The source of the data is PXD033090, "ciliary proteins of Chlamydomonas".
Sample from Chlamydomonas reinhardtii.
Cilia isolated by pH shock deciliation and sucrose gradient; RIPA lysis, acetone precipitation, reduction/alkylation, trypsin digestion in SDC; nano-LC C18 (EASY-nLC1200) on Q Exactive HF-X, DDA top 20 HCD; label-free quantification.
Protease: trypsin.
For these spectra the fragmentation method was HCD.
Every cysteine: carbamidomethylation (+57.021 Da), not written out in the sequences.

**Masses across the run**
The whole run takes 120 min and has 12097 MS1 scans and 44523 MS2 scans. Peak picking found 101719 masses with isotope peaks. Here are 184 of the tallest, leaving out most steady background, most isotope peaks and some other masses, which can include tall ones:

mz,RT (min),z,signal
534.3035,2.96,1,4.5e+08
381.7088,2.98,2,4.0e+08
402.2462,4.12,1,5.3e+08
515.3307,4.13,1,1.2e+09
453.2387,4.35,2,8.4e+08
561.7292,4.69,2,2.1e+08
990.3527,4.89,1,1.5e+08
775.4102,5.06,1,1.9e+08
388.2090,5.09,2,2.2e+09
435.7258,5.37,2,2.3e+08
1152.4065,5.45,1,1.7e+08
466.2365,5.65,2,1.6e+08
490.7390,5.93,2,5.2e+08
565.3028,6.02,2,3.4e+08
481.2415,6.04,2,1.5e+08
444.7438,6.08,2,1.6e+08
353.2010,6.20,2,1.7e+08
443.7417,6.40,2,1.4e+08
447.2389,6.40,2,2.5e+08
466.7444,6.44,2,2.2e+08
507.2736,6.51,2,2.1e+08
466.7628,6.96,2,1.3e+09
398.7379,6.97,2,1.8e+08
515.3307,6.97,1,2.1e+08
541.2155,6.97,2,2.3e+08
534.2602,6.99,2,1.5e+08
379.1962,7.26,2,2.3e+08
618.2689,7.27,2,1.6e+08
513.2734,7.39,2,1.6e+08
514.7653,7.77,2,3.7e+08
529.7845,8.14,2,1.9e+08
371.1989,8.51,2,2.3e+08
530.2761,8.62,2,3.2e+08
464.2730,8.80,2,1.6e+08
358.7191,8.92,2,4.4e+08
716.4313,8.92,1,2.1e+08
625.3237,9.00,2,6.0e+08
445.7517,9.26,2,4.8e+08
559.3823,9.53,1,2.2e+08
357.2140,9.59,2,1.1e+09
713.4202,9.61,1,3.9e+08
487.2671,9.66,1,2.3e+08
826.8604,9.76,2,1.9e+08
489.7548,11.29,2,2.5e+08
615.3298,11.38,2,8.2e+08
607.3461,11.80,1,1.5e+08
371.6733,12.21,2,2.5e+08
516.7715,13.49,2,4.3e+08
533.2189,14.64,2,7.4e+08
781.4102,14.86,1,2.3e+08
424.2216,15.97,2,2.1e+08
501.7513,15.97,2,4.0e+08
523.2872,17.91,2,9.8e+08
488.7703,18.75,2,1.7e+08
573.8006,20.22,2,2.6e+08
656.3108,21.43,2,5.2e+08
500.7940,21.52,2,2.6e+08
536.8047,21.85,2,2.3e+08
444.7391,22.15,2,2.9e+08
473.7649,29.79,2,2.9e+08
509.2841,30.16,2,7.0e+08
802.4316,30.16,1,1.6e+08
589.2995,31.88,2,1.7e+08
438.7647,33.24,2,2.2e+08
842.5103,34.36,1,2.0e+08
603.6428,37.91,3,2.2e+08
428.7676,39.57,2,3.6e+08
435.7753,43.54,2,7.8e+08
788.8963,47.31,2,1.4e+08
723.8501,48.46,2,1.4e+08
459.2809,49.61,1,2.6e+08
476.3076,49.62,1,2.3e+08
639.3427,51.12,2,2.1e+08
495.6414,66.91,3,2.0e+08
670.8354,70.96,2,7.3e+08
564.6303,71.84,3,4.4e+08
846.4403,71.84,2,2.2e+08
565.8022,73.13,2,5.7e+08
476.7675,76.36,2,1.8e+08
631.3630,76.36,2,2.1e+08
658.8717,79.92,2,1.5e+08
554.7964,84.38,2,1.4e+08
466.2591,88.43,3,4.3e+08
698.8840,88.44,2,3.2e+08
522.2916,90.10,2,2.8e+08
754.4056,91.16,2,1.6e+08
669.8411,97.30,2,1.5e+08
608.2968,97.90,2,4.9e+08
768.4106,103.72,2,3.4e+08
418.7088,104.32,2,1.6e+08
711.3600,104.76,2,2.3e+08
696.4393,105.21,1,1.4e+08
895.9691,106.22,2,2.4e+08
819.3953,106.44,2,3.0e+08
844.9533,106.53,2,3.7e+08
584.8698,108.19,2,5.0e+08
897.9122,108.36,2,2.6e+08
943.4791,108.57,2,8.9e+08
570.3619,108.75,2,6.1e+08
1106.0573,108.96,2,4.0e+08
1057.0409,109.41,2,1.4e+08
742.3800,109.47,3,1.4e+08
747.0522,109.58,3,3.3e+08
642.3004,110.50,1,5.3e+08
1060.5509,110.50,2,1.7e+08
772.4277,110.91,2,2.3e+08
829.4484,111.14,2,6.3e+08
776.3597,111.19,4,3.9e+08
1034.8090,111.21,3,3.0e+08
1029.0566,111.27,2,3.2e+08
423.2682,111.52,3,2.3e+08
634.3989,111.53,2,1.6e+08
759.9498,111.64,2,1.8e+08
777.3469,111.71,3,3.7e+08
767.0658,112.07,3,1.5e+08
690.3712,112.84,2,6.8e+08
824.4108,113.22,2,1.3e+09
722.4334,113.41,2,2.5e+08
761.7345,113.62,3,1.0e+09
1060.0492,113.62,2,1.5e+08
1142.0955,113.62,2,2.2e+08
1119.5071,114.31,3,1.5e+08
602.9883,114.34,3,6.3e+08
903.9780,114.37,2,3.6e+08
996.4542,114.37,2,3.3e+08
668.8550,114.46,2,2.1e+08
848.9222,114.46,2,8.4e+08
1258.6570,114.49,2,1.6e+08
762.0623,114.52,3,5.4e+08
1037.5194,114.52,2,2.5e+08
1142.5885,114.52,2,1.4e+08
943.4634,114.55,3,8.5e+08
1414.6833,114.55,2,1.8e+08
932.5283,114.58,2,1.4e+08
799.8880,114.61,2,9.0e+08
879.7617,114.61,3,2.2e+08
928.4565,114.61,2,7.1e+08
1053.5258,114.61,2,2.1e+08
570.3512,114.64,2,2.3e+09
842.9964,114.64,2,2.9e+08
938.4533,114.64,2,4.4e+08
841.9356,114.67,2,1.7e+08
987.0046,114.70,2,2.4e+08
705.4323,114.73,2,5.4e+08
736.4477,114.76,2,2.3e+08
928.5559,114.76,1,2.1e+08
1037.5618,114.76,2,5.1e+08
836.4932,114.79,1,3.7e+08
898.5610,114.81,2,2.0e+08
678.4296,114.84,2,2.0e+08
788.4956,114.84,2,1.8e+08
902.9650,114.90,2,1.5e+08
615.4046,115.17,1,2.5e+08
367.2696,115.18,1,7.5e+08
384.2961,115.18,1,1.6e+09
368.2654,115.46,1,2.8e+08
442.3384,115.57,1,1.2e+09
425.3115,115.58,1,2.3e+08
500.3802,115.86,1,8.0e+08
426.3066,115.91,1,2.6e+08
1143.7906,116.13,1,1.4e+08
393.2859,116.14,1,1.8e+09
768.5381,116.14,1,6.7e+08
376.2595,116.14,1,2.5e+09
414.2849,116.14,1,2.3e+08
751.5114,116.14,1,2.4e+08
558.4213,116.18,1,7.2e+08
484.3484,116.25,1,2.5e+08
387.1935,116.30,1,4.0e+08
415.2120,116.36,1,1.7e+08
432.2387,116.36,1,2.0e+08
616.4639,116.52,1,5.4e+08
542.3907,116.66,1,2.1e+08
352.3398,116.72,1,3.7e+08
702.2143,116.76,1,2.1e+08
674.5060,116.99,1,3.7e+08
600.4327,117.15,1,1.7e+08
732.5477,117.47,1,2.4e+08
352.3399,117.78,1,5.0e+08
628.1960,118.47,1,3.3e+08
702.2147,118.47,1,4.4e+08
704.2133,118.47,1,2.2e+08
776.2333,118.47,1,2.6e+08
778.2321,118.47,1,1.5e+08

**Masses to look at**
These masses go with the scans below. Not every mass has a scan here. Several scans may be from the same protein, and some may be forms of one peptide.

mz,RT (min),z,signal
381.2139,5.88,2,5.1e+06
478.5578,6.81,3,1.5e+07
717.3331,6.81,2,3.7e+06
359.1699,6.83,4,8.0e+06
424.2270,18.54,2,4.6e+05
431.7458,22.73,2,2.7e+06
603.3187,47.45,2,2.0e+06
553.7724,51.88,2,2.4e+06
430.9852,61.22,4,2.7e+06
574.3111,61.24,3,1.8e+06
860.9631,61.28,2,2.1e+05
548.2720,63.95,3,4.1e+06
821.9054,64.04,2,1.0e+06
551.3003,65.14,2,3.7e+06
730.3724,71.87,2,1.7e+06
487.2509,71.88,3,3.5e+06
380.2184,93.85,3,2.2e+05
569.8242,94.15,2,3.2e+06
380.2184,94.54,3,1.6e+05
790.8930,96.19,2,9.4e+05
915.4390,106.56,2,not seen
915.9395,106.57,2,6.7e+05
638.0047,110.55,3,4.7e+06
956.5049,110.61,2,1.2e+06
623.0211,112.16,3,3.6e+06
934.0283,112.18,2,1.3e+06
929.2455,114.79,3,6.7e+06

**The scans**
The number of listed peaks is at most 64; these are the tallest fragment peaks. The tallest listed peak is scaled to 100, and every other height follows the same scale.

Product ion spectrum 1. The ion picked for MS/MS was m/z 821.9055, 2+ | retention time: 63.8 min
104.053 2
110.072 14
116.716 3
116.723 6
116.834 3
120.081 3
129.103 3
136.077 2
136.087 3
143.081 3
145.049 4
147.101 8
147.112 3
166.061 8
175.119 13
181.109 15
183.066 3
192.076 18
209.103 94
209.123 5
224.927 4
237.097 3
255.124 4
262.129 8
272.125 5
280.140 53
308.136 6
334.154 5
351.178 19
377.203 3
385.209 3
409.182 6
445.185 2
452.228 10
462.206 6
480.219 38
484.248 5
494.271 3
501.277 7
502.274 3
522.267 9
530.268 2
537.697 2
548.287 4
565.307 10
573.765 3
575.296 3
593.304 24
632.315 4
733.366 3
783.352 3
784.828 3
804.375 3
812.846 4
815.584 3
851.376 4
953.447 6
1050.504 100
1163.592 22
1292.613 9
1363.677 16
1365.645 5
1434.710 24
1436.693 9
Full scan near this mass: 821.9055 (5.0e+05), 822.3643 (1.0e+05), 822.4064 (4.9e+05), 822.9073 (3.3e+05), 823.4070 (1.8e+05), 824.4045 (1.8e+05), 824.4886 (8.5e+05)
Best match: AHAAELPGYTMPSAAR [confident]
Protein: Cilia- and flagella-associated protein 61 (CFAP61, A8IF44)
Fragment assignments:
y1 +R	175.119
y5	501.277
y6 +M	632.315
y7 +T	733.366
y9 +GY	953.447
y10 +P	1050.504
y11 +L	1163.592
y13 +AE	1363.677
y14 +A	1434.710
b2 +AH	209.103
b3 +A	280.140
b4 +A	351.178
b5 +E	480.219
b6 +L	593.304
y5-NH3	484.248
b3-H2O	262.129
b5-H2O	462.206
b6-H2O	575.296
a2	181.109
a5	452.228
a6	565.307
int AA	143.081
int AAE	272.125
int AAEL	385.209
int HAAE	409.182
imm. M	104.053
imm. H	110.072
imm. Y	136.077

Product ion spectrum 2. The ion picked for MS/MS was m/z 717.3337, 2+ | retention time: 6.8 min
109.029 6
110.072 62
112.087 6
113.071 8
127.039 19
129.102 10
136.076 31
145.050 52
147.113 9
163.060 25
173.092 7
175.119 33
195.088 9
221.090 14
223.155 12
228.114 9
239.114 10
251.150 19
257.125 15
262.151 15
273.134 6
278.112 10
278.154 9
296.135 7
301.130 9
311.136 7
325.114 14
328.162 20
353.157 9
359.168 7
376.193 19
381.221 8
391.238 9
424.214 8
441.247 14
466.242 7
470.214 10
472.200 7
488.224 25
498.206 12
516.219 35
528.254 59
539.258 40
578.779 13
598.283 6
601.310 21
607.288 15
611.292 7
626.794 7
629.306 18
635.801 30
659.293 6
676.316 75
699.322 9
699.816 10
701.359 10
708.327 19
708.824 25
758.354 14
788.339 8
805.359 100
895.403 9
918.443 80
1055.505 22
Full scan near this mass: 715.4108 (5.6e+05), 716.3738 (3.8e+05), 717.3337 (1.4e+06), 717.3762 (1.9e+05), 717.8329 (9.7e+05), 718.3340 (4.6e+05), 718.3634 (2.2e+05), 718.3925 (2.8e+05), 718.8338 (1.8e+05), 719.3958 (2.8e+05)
Best match: YGGTHLEHYNSR [confident]
Protein: Cilia- and flagella-associated protein 61 (CFAP61, A8IF44)
Fragment assignments:
y1 +R	175.119
y2 +S	262.151
y3 +N	376.193
y4 +Y	539.258
y5 +H	676.316
y6 +E	805.359
y7 +L	918.443
y8 +H	1055.505
y8 2+	528.254
y9 2+ +T	578.779
y10 2+ +G	607.288
y11 2+ +G	635.801
b2 +YG	221.090
b3 +G	278.112
b5 +TH	516.219
b6 +L	629.306
b7 +E	758.354
b8 +H	895.403
y3-NH3	359.168
y5-NH3	659.293
y6-NH3	788.339
y10-H2O 2+	598.283
y11-H2O 2+	626.794
b5-H2O	498.206
b6-H2O	611.292
a5	488.224
a6	601.310
precursor-H2O 2+	708.327
precursor-NH3 2+	708.824
int HL-CO	223.155
int TH	239.114
int HL	251.150
int HY-CO	273.134
int GTH	296.135
int HY	301.130
int GGTH	353.157
imm. H	110.072
imm. R-NH3	112.087
imm. Y	136.076

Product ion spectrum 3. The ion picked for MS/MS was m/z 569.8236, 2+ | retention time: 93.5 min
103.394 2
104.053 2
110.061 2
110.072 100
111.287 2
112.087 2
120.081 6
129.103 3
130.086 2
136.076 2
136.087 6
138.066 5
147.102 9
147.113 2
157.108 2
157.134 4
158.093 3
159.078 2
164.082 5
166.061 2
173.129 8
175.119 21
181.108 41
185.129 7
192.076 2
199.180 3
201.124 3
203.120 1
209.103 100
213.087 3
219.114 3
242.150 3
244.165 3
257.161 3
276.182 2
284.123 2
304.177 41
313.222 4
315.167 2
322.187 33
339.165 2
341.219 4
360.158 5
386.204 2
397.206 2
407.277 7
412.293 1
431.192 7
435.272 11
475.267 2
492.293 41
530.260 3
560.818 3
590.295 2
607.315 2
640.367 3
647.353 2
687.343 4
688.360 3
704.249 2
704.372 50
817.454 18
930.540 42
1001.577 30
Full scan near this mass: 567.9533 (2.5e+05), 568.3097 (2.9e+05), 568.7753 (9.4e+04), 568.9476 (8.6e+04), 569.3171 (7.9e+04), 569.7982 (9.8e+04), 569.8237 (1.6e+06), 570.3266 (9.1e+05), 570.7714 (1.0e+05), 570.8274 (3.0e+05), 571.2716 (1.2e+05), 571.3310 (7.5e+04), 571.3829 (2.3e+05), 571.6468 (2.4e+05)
Best match: HALIPDFAVR [confident]
Protein: Cilia- and flagella-associated protein 61 (CFAP61, A8IF44)
Fragment assignments:
y1 +R	175.119
y4 +FAV	492.293
y5 +D	607.315
y6 +P	704.372
y7 +I	817.454
y8 +L	930.540
y9 +A	1001.577
b2 +HA	209.103
b3 +L	322.187
b4 +I	435.272
b6 +PD	647.353
y1-H2O	157.108
y1-NH3	158.093
y2-NH3	257.161
y4-NH3	475.267
y5-NH3	590.295
y6-NH3	687.343
b3-H2O	304.177
a2	181.108
a4	407.277
precursor-H2O 2+	560.818
int AL-CO	157.134
int AL	185.129
int PD	213.087
int FA	219.114
int PDF	360.158
int PDFA	431.192
int PDFAV	530.260
imm. H	110.072
imm. R-NH3	112.087
imm. F	120.081

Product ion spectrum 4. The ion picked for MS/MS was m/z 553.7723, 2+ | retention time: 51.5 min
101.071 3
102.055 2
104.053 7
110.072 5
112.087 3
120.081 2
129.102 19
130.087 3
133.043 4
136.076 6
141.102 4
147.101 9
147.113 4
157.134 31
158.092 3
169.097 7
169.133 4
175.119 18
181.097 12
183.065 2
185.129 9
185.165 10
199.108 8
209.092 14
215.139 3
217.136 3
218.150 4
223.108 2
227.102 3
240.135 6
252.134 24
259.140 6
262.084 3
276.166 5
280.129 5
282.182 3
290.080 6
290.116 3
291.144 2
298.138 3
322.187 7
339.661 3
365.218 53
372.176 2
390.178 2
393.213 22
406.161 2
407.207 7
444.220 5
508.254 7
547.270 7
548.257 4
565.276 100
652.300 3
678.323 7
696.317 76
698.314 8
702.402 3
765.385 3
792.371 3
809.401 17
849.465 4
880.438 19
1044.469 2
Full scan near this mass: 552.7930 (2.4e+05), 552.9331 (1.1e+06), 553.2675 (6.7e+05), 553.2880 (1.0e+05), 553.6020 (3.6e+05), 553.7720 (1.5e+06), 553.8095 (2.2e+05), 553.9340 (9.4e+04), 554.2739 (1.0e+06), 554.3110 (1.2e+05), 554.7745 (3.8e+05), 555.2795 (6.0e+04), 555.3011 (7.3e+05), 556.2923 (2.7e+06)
Best match: EPALMGTMTR [confident]
Protein: Cilia- and flagella-associated protein 61 (CFAP61, A8IF44)
Fragment assignments:
y1 +R	175.119
y2 +T	276.166
y3 +M	407.207
y4 +T	508.254
y5 +G	565.276
y6 +M	696.317
y7 +L	809.401
y8 +A	880.438
b2 +EP	227.102
b3 +A	298.138
y1-NH3	158.092
y2-NH3	259.140
y3-NH3	390.178
y5-H2O	547.270
y7-NH3	792.371
b2-H2O	209.092
b3-H2O	280.129
b4-H2O	393.213
a1	102.055
a2	199.108
int PA-CO	141.102
int AL-CO	157.134
int PA	169.097
int AL	185.129
int PAL	282.182
int MGT	290.116
imm. M	104.053
imm. R-NH3	112.087

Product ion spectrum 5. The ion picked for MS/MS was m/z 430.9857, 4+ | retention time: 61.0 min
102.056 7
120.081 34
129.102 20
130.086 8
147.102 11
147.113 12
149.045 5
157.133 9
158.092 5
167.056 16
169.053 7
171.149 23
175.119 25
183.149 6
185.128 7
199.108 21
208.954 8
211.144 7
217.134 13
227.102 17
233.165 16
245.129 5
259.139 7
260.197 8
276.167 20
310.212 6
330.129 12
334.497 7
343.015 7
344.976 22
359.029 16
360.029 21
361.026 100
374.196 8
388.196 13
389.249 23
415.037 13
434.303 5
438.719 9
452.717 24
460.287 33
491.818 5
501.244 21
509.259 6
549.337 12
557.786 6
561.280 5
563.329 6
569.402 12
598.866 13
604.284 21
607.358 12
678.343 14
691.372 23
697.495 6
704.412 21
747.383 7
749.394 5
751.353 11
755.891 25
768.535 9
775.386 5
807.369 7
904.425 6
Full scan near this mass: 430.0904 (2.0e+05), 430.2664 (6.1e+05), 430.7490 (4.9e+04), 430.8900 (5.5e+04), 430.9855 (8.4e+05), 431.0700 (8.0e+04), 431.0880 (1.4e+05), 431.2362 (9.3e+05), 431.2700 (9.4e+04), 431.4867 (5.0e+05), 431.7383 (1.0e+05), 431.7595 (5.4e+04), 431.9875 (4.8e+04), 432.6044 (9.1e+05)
Best match: LPEASRPHEPFALTR [confident]
Protein: Cilia- and flagella-associated protein 61 (CFAP61, A8IF44)
Fragment assignments:
y1 +R	175.119
y2 +T	276.167
y3 +L	389.249
y4 +A	460.287
y5 +F	607.358
y6 +P	704.412
y12 2+	691.372
y13 2+ +E	755.891
b2 +LP	211.144
b9 2+	509.259
b10 2+ +P	557.786
y1-NH3	158.092
y2-NH3	259.139
y13-NH3 2+	747.383
a2	183.149
imm. E	102.056
imm. F	120.081

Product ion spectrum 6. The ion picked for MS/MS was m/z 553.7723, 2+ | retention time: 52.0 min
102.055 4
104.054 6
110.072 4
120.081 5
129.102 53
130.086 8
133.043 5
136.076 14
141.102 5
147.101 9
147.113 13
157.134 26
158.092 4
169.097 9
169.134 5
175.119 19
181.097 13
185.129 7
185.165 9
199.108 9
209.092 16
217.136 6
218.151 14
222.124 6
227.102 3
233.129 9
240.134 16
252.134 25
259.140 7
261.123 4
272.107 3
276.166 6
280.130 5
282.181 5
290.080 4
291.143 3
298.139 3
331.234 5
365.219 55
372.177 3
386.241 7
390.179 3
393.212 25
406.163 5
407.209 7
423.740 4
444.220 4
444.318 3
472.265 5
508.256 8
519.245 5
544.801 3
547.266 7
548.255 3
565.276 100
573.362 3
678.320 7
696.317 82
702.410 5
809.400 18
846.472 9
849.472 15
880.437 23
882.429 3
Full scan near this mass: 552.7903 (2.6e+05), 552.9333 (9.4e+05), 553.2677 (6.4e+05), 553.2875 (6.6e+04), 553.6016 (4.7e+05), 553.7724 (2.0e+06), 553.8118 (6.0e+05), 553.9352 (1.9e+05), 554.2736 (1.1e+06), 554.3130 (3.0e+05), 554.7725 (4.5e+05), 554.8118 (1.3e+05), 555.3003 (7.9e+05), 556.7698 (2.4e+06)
Same precursor as scan 4. Shared peaks include that scan's y1, y2, y3, y4, y5, y6, y7 and y8.
Best match: EPALMGTMTR [confident]
Protein: Cilia- and flagella-associated protein 61 (CFAP61, A8IF44)
Fragment assignments:
y1 +R	175.119
y2 +T	276.166
y3 +M	407.209
y4 +T	508.256
y5 +G	565.276
y6 +M	696.317
y7 +L	809.400
y8 +A	880.437
b2 +EP	227.102
b3 +A	298.139
y1-NH3	158.092
y2-NH3	259.140
y3-NH3	390.179
y5-H2O	547.266
y5-NH3	548.255
b2-H2O	209.092
b3-H2O	280.130
b4-H2O	393.212
a1	102.055
a2	199.108
int PA-CO	141.102
int AL-CO	157.134
int PA	169.097
int AL	185.129
int PAL	282.181
imm. M	104.054

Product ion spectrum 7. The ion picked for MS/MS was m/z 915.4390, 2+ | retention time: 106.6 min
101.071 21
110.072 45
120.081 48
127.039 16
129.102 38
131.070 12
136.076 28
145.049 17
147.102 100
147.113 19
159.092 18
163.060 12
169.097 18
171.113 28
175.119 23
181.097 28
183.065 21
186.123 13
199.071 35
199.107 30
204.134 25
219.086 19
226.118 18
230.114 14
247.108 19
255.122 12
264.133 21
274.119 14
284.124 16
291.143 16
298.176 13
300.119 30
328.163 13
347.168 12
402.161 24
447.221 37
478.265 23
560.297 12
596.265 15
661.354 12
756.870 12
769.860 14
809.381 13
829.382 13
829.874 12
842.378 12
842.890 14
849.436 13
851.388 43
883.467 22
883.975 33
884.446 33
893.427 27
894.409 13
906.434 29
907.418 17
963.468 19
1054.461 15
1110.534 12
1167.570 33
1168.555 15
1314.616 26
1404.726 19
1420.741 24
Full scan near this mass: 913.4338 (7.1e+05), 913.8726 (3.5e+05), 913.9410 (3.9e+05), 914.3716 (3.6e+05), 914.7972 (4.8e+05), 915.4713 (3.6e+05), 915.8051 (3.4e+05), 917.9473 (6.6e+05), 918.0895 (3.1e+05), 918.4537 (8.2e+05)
Best match: DTTPTFGFNSTTLNEGK [fairly confident]
Protein: ADP-ribosylation factor-like protein 13B (ARL13, A8INQ0)
Fragment assignments:
y1 +K	147.113
y2 +G	204.134
y4 +NE	447.221
y5 +L	560.297
y6 +T	661.354
y8 +ST	849.436
y9 +N	963.468
y10 +F	1110.534
y11 +G	1167.570
y12 +F	1314.616
y14 2+ +PT	756.870
y1-H2O	129.102
y2-H2O	186.123
b2-H2O	199.071
b3-H2O	300.119
precursor-H2O 2+	906.434
imm. F	120.081

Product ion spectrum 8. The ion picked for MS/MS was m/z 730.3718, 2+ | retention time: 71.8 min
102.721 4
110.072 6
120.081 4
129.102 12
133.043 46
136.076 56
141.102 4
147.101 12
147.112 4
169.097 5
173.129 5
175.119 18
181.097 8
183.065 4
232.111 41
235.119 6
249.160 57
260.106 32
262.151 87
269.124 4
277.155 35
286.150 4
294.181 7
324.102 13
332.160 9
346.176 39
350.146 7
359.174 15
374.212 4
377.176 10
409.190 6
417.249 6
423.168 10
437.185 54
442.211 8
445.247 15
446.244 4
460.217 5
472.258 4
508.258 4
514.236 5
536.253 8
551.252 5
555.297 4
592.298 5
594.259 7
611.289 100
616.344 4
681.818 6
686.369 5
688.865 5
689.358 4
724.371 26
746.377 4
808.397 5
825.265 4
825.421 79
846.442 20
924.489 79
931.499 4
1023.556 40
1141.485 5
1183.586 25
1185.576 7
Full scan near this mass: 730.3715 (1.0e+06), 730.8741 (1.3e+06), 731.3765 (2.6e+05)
Best match: LYCVVTLPHDSR [confident]
Protein: Cilia- and flagella-associated protein 61 (CFAP61, A8IF44)
Fragment assignments:
y1 +R	175.119
y2 +S	262.151
y3 +D	377.176
y4 +H	514.236
y5 +P	611.289
y6 +L	724.371
y7 +T	825.421
y8 +V	924.489
y9 +V	1023.556
y10 +C	1183.586
y10 2+	592.298
b2 +LY	277.155
b3 +C	437.185
b4 +V	536.253
y5-NH3	594.259
y7-NH3	808.397
a2	249.160
a3	409.190
a4	508.258
int CV-CO	232.111
int PH	235.119
int CV	260.106
int YC	324.102
int PHD	350.146
int CVV	359.174
int YCV	423.168
imm. H	110.072
imm. C(cam)	133.043
imm. Y	136.076

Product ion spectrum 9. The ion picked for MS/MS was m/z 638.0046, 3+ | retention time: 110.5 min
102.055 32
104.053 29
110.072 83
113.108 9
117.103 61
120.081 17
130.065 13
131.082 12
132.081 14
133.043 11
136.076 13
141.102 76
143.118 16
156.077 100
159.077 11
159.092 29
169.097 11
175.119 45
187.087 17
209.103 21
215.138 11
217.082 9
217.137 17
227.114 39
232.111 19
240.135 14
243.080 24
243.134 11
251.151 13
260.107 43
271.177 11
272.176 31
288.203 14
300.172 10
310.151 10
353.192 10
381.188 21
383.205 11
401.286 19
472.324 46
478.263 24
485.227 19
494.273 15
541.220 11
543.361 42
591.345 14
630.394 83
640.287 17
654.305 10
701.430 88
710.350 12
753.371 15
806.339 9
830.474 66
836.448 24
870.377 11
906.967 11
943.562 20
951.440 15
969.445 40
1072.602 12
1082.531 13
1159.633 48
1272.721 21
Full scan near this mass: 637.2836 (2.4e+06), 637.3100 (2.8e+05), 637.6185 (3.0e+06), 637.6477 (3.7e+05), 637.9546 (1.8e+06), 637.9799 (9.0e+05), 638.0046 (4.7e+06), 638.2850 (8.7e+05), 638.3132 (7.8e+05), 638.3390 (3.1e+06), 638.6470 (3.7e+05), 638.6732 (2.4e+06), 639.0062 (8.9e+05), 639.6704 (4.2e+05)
Best match: VCATAHLSEIEASAALLR [confident]
Protein: Cilia- and flagella-associated protein 61 (CFAP61, A8IF44)
Fragment assignments:
y1 +R	175.119
y2 +L	288.203
y3 +L	401.286
y4 +A	472.324
y5 +A	543.361
y6 +S	630.394
y7 +A	701.430
y8 +E	830.474
y9 +I	943.562
y10 +E	1072.602
y11 +S	1159.633
y12 +L	1272.721
y17 2+	906.967
b2 +VC	260.107
b6	640.287
b7 +L	753.371
b9 +SE	969.445
b9 2+	485.227
b10 +I	1082.531
y2-NH3	271.177
b9-H2O	951.440
a2	232.111
int AS-CO	131.082
int AS	159.077
int AH	209.103
int EI-CO	215.138
int SE	217.082
int EI	243.134
int HL	251.151
int TAH	310.151
int ATAH	381.188
imm. E	102.055
imm. H	110.072
imm. C(cam)	133.043

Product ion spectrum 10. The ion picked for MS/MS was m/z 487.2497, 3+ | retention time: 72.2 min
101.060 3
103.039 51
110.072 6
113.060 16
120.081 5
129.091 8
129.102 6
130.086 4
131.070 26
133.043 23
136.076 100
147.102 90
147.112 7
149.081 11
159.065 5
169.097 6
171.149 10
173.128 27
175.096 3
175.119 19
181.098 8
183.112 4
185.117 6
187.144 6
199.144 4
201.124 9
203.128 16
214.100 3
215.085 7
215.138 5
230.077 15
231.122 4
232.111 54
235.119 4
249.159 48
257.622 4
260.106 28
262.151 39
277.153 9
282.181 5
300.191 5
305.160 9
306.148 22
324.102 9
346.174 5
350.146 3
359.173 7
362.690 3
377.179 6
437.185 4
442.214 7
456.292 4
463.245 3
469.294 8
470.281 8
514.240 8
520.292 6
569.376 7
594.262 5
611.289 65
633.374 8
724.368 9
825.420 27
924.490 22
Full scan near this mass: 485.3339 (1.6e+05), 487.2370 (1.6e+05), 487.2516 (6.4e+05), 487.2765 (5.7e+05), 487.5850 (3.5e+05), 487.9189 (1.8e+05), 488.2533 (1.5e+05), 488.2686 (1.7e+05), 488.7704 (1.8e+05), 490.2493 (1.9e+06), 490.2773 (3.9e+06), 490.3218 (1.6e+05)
The same neutral mass as scan 8, in a different charge state and at about the same time. Recurring here: that scan's y1, y2, y3, y4, y5, y6, y7 and y8.
Best match: LYCVVTLPHDSR [confident]
Protein: Cilia- and flagella-associated protein 61 (CFAP61, A8IF44)
Fragment assignments:
y1 +R	175.119
y2 +S	262.151
y3 +D	377.179
y4 +H	514.240
y4 2+	257.622
y5 +P	611.289
y5 2+	306.148
y6 +L	724.368
y6 2+	362.690
y7 +T	825.420
y8 +V	924.490
b2 +LY	277.153
b3 +C	437.185
y5-NH3	594.262
a2	249.159
int VV-CO	171.149
int VT-CO	173.128
int VT-H2O	183.112
int TL-CO	187.144
int VV	199.144
int VT	201.124
int TL	215.138
int CV-CO	232.111
int PH	235.119
int CV	260.106
int VVT-H2O	282.181
int VVT	300.191
int YC	324.102
int PHD	350.146
int CVV	359.173
imm. H	110.072
imm. C(cam)	133.043
imm. Y	136.076

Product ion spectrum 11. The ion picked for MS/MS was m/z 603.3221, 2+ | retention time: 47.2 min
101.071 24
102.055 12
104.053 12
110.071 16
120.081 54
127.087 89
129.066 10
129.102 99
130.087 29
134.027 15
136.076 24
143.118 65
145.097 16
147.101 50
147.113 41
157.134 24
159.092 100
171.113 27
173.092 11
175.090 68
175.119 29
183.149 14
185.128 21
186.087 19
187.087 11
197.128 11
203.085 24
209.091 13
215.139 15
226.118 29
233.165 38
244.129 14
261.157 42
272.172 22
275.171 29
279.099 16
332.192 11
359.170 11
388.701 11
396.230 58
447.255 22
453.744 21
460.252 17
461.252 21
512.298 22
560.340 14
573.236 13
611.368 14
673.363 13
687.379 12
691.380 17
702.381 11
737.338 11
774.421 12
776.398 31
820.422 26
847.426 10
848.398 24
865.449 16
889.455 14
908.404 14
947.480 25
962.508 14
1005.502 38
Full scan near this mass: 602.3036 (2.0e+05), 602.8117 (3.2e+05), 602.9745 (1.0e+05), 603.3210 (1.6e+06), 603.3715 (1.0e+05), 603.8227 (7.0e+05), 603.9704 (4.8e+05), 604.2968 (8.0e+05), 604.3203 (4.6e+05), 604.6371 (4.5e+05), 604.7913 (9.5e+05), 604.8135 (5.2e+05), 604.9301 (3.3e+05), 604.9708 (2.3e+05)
Best match: DKPICIFANK [confident]
Protein: ADP-ribosylation factor-like protein 13B (ARL13, A8INQ0)
Fragment assignments:
y1 +K	147.113
y2 +N	261.157
y3 +A	332.192
y7	865.449
y8 +P	962.508
b2 +DK	244.129
y1-H2O	129.102
y1-NH3	130.087
y4-H2O	461.252
b2-H2O	226.118
imm. F	120.081

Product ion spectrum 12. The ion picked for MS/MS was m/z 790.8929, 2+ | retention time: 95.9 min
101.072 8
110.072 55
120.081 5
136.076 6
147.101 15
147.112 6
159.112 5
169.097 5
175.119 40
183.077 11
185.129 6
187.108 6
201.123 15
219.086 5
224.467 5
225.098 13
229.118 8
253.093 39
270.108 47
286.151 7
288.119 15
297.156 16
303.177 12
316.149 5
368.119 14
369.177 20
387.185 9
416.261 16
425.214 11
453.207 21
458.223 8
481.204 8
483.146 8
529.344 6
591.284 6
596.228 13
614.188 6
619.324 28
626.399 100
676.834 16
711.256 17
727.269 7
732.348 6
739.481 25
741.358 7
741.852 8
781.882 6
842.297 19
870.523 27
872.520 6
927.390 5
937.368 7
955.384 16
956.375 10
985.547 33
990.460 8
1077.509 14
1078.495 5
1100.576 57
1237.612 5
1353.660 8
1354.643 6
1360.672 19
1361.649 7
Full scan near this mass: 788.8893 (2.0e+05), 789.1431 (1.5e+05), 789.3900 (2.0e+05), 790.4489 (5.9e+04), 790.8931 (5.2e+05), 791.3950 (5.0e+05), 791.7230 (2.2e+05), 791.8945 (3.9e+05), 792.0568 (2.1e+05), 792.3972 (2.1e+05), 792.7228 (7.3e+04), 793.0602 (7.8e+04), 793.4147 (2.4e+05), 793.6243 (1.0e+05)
Best match: VEDHDDMLPILQR [confident]
Protein: Cilia- and flagella-associated protein 61 (CFAP61, A8IF44)
Fragment assignments:
y1 +R	175.119
y2 +Q	303.177
y3 +L	416.261
y4 +I	529.344
y5 +P	626.399
y6 +L	739.481
y7 +M	870.523
y8 +D	985.547
y9 +D	1100.576
y10 2+ +H	619.324
y11 2+ +D	676.834
y12 2+ +E	741.358
b2 +VE	229.118
b4 +DH	481.204
b5 +D	596.228
b6 +D	711.256
b7 +M	842.297
b8 +L	955.384
y2-NH3	286.151
y12-H2O 2+	732.348
b8-H2O	937.368
a2	201.123
a3	316.149
a4	453.207
a8	927.390
precursor-H2O 2+	781.882
int DH-CO	225.098
int DH	253.093
int DHD	368.119
int DHDD	483.146
imm. Q	101.072
imm. H	110.072

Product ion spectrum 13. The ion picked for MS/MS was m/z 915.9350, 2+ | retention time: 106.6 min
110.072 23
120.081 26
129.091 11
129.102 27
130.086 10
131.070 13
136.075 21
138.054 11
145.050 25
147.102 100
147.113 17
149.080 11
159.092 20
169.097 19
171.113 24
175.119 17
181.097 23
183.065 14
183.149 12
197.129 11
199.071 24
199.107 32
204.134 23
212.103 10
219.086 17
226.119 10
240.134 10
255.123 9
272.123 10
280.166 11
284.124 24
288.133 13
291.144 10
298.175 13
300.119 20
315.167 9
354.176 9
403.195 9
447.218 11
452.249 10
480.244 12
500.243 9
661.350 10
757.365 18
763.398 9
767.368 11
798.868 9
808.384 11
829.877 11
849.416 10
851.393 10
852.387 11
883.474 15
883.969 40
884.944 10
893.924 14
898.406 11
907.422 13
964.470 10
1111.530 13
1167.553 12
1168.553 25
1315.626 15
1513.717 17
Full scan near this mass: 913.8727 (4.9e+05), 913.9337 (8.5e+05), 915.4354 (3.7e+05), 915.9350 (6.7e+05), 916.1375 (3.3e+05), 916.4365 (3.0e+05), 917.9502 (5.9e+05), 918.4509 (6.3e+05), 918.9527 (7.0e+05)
Compared with scan 7, this peptide measures about 0.99 Da heavier. The peaks in common include scan 7's y1, y2, y4, y6 and y8. Moved by the same mass, divided by the ion's charge: scan 7's y9 to 964.470, y10 to 1111.530, y11 to 1168.553, y12 to 1315.626, y14 2+ to 757.365.
Best match: DTTPTFGFN[+0.9840]STTLNEGK [fairly confident]
Protein: ADP-ribosylation factor-like protein 13B (ARL13, A8INQ0)
Fragment assignments:
y1 +K	147.113
y2 +G	204.134
y4 +NE	447.218
y6 +TL	661.350
y8 +ST	849.416
y9 +N[+0.9840]	964.470
y10 +F	1111.530
y11 +G	1168.553
y12 +F	1315.626
y14 +PT	1513.717
y14 2+	757.365
y1-H2O	129.102
y1-NH3	130.086
y3-H2O	315.167
y15-H2O 2+	798.868
b2-H2O	199.071
b3-H2O	300.119
precursor-NH3 2+	907.422
int PTFG	403.195
imm. F	120.081

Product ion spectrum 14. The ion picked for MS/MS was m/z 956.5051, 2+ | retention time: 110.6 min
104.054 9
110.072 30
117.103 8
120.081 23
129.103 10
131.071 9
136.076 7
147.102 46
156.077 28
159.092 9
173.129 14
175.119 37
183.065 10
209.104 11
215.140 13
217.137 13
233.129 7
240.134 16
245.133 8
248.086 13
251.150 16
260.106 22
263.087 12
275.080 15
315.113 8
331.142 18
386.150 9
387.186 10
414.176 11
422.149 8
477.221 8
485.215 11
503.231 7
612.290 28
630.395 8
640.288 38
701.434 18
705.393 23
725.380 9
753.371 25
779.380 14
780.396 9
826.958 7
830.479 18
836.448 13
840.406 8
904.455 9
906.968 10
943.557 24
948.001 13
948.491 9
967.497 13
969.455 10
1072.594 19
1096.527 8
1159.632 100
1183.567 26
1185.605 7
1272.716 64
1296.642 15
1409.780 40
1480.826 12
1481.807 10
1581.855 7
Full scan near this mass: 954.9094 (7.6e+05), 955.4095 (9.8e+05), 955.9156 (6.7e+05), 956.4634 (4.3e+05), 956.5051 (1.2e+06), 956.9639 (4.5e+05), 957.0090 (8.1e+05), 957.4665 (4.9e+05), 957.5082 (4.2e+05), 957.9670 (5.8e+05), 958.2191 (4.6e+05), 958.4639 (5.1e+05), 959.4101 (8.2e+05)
Same neutral mass as scan 9, in a different charge state and at about the same time. Recurring here: scan 9's y6, y7, y8, y9, y10, y11, y12 and y17 2+.
Best match: VCATAHLSEIEASAALLR [confident]
Protein: Cilia- and flagella-associated protein 61 (CFAP61, A8IF44)
Fragment assignments:
y1 +R	175.119
y6	630.395
y7 +A	701.434
y8 +E	830.479
y9 +I	943.557
y10 +E	1072.594
y11 +S	1159.632
y12 +L	1272.716
y13 +H	1409.780
y13 2+	705.393
y14 +A	1480.826
y15 +T	1581.855
y16 2+ +A	826.958
y17 2+ +C	906.968
b2 +VC	260.106
b3 +A	331.142
b5 +TA	503.231
b6 +H	640.288
b7 +L	753.371
b8 +S	840.406
b9 +E	969.455
b4-H2O	414.176
b5-H2O	485.215
a6	612.290
a7	725.380
precursor-NH3 2+	948.001
int AH	209.104
int HL	251.150
imm. H	110.072
Probably mixed in: MLDQQLSEMGSTLTTTR/2 at m/z 956.46, with b2 245.133, y8 836.448, y10 1096.527, y11 1183.567, y12 1296.642

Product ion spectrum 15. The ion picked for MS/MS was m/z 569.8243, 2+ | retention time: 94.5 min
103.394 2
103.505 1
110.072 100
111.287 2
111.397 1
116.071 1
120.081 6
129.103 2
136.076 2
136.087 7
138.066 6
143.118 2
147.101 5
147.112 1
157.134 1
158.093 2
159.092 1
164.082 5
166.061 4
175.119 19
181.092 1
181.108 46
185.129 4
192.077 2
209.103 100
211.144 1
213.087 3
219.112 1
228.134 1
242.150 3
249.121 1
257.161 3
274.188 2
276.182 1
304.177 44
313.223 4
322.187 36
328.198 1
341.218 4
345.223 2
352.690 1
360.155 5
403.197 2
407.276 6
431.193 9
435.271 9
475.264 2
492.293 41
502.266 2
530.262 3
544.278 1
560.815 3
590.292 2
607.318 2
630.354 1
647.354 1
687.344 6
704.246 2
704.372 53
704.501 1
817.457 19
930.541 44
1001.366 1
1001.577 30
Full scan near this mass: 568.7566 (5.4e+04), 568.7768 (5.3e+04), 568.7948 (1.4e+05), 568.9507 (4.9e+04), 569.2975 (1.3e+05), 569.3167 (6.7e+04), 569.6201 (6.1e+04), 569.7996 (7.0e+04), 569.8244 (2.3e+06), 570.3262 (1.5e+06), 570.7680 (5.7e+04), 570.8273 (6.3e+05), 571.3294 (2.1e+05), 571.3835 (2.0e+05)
The same precursor as scan 3. The peaks in common include that scan's b6, y1, y4, y5, y6, y7, y8 and y9.
Best match: HALIPDFAVR [confident]
Protein: Cilia- and flagella-associated protein 61 (CFAP61, A8IF44)
Fragment assignments:
y1 +R	175.119
y2 +V	274.188
y3 +A	345.223
y4 +F	492.293
y5 +D	607.318
y6 +P	704.372
y6 2+	352.690
y7 +I	817.457
y8 +L	930.541
y9 +A	1001.577
b2 +HA	209.103
b3 +L	322.187
b4 +I	435.271
b6 +PD	647.354
y1-NH3	158.093
y2-NH3	257.161
y3-NH3	328.198
y4-NH3	475.264
y5-NH3	590.292
y6-NH3	687.344
b3-H2O	304.177
a2	181.108
a4	407.276
precursor-H2O 2+	560.815
int AL-CO	157.134
int AL	185.129
int IP	211.144
int PD	213.087
int FA	219.112
int PDF	360.155
int PDFA	431.193
int PDFAV	530.262
imm. H	110.072
imm. F	120.081

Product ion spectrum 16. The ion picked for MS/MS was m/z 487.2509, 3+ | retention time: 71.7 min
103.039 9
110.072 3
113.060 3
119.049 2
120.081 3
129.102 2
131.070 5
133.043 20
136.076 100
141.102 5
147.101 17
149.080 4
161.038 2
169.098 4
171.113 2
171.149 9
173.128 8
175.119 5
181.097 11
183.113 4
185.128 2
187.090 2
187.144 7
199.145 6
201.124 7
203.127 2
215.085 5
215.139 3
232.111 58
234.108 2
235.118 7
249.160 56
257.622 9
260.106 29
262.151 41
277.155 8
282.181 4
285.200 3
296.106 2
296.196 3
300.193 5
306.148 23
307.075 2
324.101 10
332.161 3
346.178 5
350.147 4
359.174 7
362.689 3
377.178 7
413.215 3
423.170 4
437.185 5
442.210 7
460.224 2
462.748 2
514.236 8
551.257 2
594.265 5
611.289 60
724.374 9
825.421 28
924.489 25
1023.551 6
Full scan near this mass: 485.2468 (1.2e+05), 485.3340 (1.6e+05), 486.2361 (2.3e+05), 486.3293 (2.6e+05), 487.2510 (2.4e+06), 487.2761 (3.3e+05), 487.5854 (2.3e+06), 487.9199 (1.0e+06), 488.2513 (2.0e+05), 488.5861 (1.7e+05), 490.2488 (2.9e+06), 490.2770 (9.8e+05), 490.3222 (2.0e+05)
The same neutral mass as scan 8, at another charge and at about the same time. Recurring here: scan 8's y2, y3, y4, y5, y6, y7, y8 and y9.
Best match: LYCVVTLPHDSR [confident]
Protein: Cilia- and flagella-associated protein 61 (CFAP61, A8IF44)
Fragment assignments:
y1 +R	175.119
y2 +S	262.151
y3 +D	377.178
y4 +H	514.236
y4 2+	257.622
y5 +P	611.289
y5 2+	306.148
y6 +L	724.374
y6 2+	362.689
y7 +T	825.421
y7 2+	413.215
y8 +V	924.489
y8 2+	462.748
y9 +V	1023.551
b2 +LY	277.155
b3 +C	437.185
y5-NH3	594.265
a2	249.160
int VV-CO	171.149
int VT-CO	173.128
int VT-H2O	183.113
int TL-CO	187.144
int VV	199.145
int VT	201.124
int TL	215.139
int CV-CO	232.111
int PH	235.118
int CV	260.106
int VVT-H2O	282.181
int YC-CO	296.106
int VVT	300.193
int YC	324.101
int PHD	350.147
int CVV	359.174
int YCV	423.170
int CVVT	460.224
imm. H	110.072
imm. C(cam)	133.043
imm. Y	136.076

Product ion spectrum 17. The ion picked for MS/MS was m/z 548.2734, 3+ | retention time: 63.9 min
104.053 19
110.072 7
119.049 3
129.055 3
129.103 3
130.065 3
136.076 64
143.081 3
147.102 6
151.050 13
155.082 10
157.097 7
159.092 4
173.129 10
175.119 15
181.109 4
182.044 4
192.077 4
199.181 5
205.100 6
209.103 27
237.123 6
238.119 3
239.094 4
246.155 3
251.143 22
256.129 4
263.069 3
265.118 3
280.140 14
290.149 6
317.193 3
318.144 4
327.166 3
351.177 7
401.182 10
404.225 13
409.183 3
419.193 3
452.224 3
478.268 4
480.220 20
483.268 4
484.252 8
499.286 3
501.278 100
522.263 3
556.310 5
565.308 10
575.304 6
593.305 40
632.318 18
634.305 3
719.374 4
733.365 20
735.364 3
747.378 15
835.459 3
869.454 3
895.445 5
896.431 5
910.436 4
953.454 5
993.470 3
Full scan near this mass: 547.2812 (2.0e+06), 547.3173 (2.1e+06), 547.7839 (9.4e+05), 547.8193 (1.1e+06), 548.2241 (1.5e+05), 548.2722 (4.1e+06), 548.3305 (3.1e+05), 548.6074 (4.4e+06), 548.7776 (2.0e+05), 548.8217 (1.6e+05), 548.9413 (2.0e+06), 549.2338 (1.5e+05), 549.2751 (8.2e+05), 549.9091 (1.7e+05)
Same neutral mass as scan 1, in a different charge state and at about the same time. The peaks in common include that scan's b4, b5, b6, y1, y5, y6, y7 and y9.
Best match: AHAAELPGYTMPSAAR [confident]
Protein: Cilia- and flagella-associated protein 61 (CFAP61, A8IF44)
Fragment assignments:
y1 +R	175.119
y2 +A	246.155
y3 +A	317.193
y4 +S	404.225
y5 +P	501.278
y5 2+	251.143
y6 +M	632.318
y7 +T	733.365
y8 +Y	896.431
y9 +G	953.454
b2 +AH	209.103
b3 +A	280.140
b4 +A	351.177
b5 +E	480.220
b6 +L	593.305
b8 +PG	747.378
b9 +Y	910.436
y5-H2O	483.268
y5-NH3	484.252
b10-H2O	993.470
a2	181.109
a5	452.224
a6	565.308
int AA	143.081
int PG	155.082
int YT-CO	237.123
int PSA-H2O	238.119
int PSA	256.129
int YT	265.118
int PGY	318.144
int PSAA	327.166
int HAAE	409.183
int PGYT	419.193
imm. M	104.053
imm. H	110.072
imm. Y	136.076

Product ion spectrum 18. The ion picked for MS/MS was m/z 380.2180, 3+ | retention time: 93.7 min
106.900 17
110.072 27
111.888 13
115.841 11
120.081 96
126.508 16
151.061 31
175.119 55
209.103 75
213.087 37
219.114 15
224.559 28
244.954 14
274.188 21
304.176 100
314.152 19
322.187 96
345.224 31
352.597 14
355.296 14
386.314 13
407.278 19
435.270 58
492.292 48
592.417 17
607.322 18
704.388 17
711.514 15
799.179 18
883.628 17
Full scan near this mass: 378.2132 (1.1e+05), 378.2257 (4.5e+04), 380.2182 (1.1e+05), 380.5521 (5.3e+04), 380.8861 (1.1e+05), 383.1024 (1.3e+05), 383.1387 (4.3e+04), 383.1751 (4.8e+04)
Same neutral mass as scan 3, in a different charge state and at about the same time. Shared peaks include that scan's b2, b3, b4, y1, y4 and y5.
Best match: HALIPDFAVR [confident]
Protein: Cilia- and flagella-associated protein 61 (CFAP61, A8IF44)
Fragment assignments:
y1 +R	175.119
y2 +V	274.188
y3 +A	345.224
y4 +F	492.292
y5 +D	607.322
b2 +HA	209.103
b3 +L	322.187
b4 +I	435.270
b3-H2O	304.176
a4	407.278
int PD	213.087
int FA	219.114
imm. H	110.072
imm. F	120.081

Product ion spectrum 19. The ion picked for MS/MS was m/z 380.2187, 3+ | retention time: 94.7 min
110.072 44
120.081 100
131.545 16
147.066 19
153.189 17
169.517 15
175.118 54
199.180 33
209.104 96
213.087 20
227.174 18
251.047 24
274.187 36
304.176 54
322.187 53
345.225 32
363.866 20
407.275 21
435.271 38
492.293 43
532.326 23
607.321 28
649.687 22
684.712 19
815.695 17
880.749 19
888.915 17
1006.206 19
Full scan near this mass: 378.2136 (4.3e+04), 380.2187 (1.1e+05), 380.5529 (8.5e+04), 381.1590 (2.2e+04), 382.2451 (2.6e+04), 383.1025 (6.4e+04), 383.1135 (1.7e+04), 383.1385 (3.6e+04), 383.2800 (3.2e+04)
The same neutral mass as scan 15, at another charge and at about the same time. Shared peaks include scan 15's b2, b3, b4, y1, y2, y3, y4 and y5.
Best match: HALIPDFAVR [confident]
Protein: Cilia- and flagella-associated protein 61 (CFAP61, A8IF44)
Fragment assignments:
y1 +R	175.118
y2 +V	274.187
y3 +A	345.225
y4 +F	492.293
y5 +D	607.321
b2 +HA	209.104
b3 +L	322.187
b4 +I	435.271
b5 +P	532.326
b3-H2O	304.176
a4	407.275
int LI-CO	199.180
int PD	213.087
int LI	227.174
imm. H	110.072
imm. F	120.081

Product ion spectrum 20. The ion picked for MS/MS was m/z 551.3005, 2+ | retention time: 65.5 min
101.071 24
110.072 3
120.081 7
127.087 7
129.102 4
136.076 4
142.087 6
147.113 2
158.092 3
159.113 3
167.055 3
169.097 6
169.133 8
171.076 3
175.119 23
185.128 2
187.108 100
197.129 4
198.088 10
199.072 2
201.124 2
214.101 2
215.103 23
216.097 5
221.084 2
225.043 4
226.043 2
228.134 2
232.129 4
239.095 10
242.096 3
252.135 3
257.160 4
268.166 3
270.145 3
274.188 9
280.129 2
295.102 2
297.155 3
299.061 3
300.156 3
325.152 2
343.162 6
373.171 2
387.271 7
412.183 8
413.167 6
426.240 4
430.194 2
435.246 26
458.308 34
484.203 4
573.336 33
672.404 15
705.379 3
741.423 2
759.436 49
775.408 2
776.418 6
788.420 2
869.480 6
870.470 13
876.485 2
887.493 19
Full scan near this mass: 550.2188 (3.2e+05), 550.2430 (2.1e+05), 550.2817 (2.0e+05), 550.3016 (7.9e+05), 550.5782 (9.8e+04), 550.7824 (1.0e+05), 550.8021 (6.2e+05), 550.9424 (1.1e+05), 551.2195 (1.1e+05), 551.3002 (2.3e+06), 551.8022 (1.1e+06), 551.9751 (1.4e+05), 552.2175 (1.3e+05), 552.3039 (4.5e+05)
Best match: DVQSVDALVR [confident]
Protein: Cilia- and flagella-associated protein 61 (CFAP61, A8IF44)
Fragment assignments:
y1 +R	175.119
y2 +V	274.188
y3 +L	387.271
y4 +A	458.308
y5 +D	573.336
y6 +V	672.404
y7 +S	759.436
y8 +Q	887.493
b2 +DV	215.103
b3 +Q	343.162
b4 +S	430.194
y1-NH3	158.092
y2-NH3	257.160
y7-H2O	741.423
y8-H2O	869.480
y8-NH3	870.470
y8-H2O 2+	435.246
b3-H2O	325.152
b4-H2O	412.183
b4-NH3	413.167
a2	187.108
int AL	185.128
int QS-H2O	198.088
int QS	216.097
int VQ	228.134
int DAL	300.156
int SVDA	373.171
imm. Q	101.071

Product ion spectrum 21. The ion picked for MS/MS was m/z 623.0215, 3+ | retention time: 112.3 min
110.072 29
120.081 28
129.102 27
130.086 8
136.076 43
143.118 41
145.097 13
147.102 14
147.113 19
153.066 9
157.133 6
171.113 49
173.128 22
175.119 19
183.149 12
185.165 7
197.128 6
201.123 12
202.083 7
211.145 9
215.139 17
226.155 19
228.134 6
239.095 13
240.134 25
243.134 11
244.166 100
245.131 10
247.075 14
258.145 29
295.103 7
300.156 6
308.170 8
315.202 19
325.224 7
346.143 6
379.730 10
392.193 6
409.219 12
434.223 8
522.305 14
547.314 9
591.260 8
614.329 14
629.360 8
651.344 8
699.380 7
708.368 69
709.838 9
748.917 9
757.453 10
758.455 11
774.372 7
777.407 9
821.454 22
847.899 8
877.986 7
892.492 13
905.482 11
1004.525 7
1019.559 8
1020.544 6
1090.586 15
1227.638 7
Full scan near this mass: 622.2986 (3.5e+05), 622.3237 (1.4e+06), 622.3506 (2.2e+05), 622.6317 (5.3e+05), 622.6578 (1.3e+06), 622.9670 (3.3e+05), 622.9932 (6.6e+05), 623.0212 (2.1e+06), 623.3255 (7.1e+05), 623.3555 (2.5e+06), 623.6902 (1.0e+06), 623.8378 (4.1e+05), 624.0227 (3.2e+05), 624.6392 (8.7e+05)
Best match: LGSLVGLHANYLNSLAPK [confident]
Protein: Cilia- and flagella-associated protein 61 (CFAP61, A8IF44)
Fragment assignments:
y1 +K	147.113
y2 +P	244.166
y3 +A	315.202
y6 +NSL	629.360
y9 +NYL	1019.559
y10 +A	1090.586
y11 +H	1227.638
y11 2+	614.329
y13 2+ +GL	699.380
y14 2+ +V	748.917
b2 +LG	171.113
b3 +S	258.145
y1-H2O	129.102
y1-NH3	130.086
y2-H2O	226.155
b3-H2O	240.134
a2	143.118
int SL-CO	173.128
int SL	201.123
int NS	202.083
int LN	228.134
int GLH	308.170
imm. H	110.072
imm. Y	136.076

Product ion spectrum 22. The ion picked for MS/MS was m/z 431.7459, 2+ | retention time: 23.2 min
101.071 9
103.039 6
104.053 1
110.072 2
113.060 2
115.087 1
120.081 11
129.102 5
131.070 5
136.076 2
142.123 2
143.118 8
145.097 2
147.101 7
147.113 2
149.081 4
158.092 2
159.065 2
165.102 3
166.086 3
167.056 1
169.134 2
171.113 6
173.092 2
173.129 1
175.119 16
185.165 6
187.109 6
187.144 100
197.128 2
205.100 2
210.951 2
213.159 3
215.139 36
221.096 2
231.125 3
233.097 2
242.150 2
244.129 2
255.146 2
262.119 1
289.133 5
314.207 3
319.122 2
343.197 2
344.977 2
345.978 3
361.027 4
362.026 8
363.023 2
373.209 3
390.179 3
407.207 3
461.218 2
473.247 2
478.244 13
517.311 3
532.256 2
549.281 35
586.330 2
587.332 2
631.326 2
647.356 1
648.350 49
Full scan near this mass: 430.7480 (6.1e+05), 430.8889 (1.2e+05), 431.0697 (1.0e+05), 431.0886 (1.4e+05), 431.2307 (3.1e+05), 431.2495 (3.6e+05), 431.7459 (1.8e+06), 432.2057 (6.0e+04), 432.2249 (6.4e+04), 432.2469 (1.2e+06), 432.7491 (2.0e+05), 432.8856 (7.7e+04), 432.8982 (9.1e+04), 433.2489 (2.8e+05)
Best match: TLVAATMR [confident]
Protein: Cilia- and flagella-associated protein 61 (CFAP61, A8IF44)
Fragment assignments:
y1 +R	175.119
y3 +TM	407.207
y4 +A	478.244
y5 +A	549.281
y6 +V	648.350
b2 +TL	215.139
b3 +V	314.207
y1-NH3	158.092
y2-NH3	289.133
y3-NH3	390.179
y4-NH3	461.218
y5-NH3	532.256
y6-NH3	631.326
b2-H2O	197.128
a2	187.144
int VA-CO	143.118
int AT-CO	145.097
int VA	171.113
int AT	173.092
int LV-CO	185.165
int TM-CO	205.100
int LV	213.159
int TM	233.097
int VAA	242.150
int AAT	244.129
int VAAT	343.197
imm. M	104.053

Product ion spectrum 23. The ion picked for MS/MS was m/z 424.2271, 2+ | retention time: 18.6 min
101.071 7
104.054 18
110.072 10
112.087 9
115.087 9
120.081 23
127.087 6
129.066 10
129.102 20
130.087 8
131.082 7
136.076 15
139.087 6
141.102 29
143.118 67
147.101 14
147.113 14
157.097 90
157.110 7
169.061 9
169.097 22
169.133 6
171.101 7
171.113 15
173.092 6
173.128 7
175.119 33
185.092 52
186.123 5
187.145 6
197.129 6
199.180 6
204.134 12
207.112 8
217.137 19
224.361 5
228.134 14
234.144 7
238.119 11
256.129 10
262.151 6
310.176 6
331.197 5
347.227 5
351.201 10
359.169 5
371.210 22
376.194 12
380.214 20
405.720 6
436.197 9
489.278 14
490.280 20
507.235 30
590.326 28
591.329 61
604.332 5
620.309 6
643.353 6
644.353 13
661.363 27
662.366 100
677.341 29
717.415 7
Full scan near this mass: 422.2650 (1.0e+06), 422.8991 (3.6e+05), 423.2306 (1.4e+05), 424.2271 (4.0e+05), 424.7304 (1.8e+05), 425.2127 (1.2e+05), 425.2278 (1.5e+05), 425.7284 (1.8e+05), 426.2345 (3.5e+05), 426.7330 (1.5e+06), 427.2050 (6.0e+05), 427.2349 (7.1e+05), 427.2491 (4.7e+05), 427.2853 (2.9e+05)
Best match: GLGLATCR [leaning]
Protein: ADP-ribosylation factor-like protein 13B (ARL13, A8INQ0), if the peptide is right
Fragment assignments:
y1 +R	175.119
y3 +TC	436.197
y4 +A	507.235
y6 +GL	677.341
b2 +GL	171.113
b3 +G	228.134
y1-H2O	157.110
a2	143.118
imm. R-NH3	112.087

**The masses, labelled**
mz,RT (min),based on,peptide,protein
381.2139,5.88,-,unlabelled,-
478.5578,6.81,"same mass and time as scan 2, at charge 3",YGGTHLEHYNSR,CFAP61
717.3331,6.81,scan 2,YGGTHLEHYNSR,CFAP61
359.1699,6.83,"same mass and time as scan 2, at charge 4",YGGTHLEHYNSR,CFAP61
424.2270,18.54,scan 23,GLGLATCR (uncertain),"ARL13, if the peptide is right"
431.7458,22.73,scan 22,TLVAATMR,CFAP61
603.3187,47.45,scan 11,DKPICIFANK,ARL13
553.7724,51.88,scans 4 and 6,EPALMGTMTR,CFAP61
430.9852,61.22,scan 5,LPEASRPHEPFALTR,CFAP61
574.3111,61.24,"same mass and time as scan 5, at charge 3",LPEASRPHEPFALTR,CFAP61
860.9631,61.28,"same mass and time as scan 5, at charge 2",LPEASRPHEPFALTR,CFAP61
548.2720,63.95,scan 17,AHAAELPGYTMPSAAR,CFAP61
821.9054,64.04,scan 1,AHAAELPGYTMPSAAR,CFAP61
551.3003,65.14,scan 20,DVQSVDALVR,CFAP61
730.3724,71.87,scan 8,LYCVVTLPHDSR,CFAP61
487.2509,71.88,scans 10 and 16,LYCVVTLPHDSR,CFAP61
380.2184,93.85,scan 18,HALIPDFAVR,CFAP61
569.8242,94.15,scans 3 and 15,HALIPDFAVR,CFAP61
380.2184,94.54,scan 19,HALIPDFAVR,CFAP61
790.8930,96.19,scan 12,VEDHDDMLPILQR,CFAP61
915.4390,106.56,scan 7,DTTPTFGFNSTTLNEGK,ARL13
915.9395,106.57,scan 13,DTTPTFGFN[+0.9840]STTLNEGK,ARL13
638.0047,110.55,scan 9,VCATAHLSEIEASAALLR,CFAP61
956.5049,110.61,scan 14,VCATAHLSEIEASAALLR,CFAP61
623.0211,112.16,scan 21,LGSLVGLHANYLNSLAPK,CFAP61
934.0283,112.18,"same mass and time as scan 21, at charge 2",LGSLVGLHANYLNSLAPK,CFAP61
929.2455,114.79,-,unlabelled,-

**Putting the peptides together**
- Scans 1, 2, 3, 4, 5, 6, 8, 9, 10, 12, 14, 15, 16, 17, 18, 19, 20, 21 and 22: 11 peptides of Cilia- and flagella-associated protein 61 (CFAP61, A8IF44). These scans cover residues 13-22, 94-111, 174-186, 197-211, 425-446, 465-474, 572-579, 926-937, 1045-1062 and 1131-1146 of its 1147 residues.
- Scans 7, 11 and 13: 2 peptides of ADP-ribosylation factor-like protein 13B (ARL13, A8INQ0). These scans cover residues 46-62 and 120-129 of its 527 residues. Scan 23 may belong here too.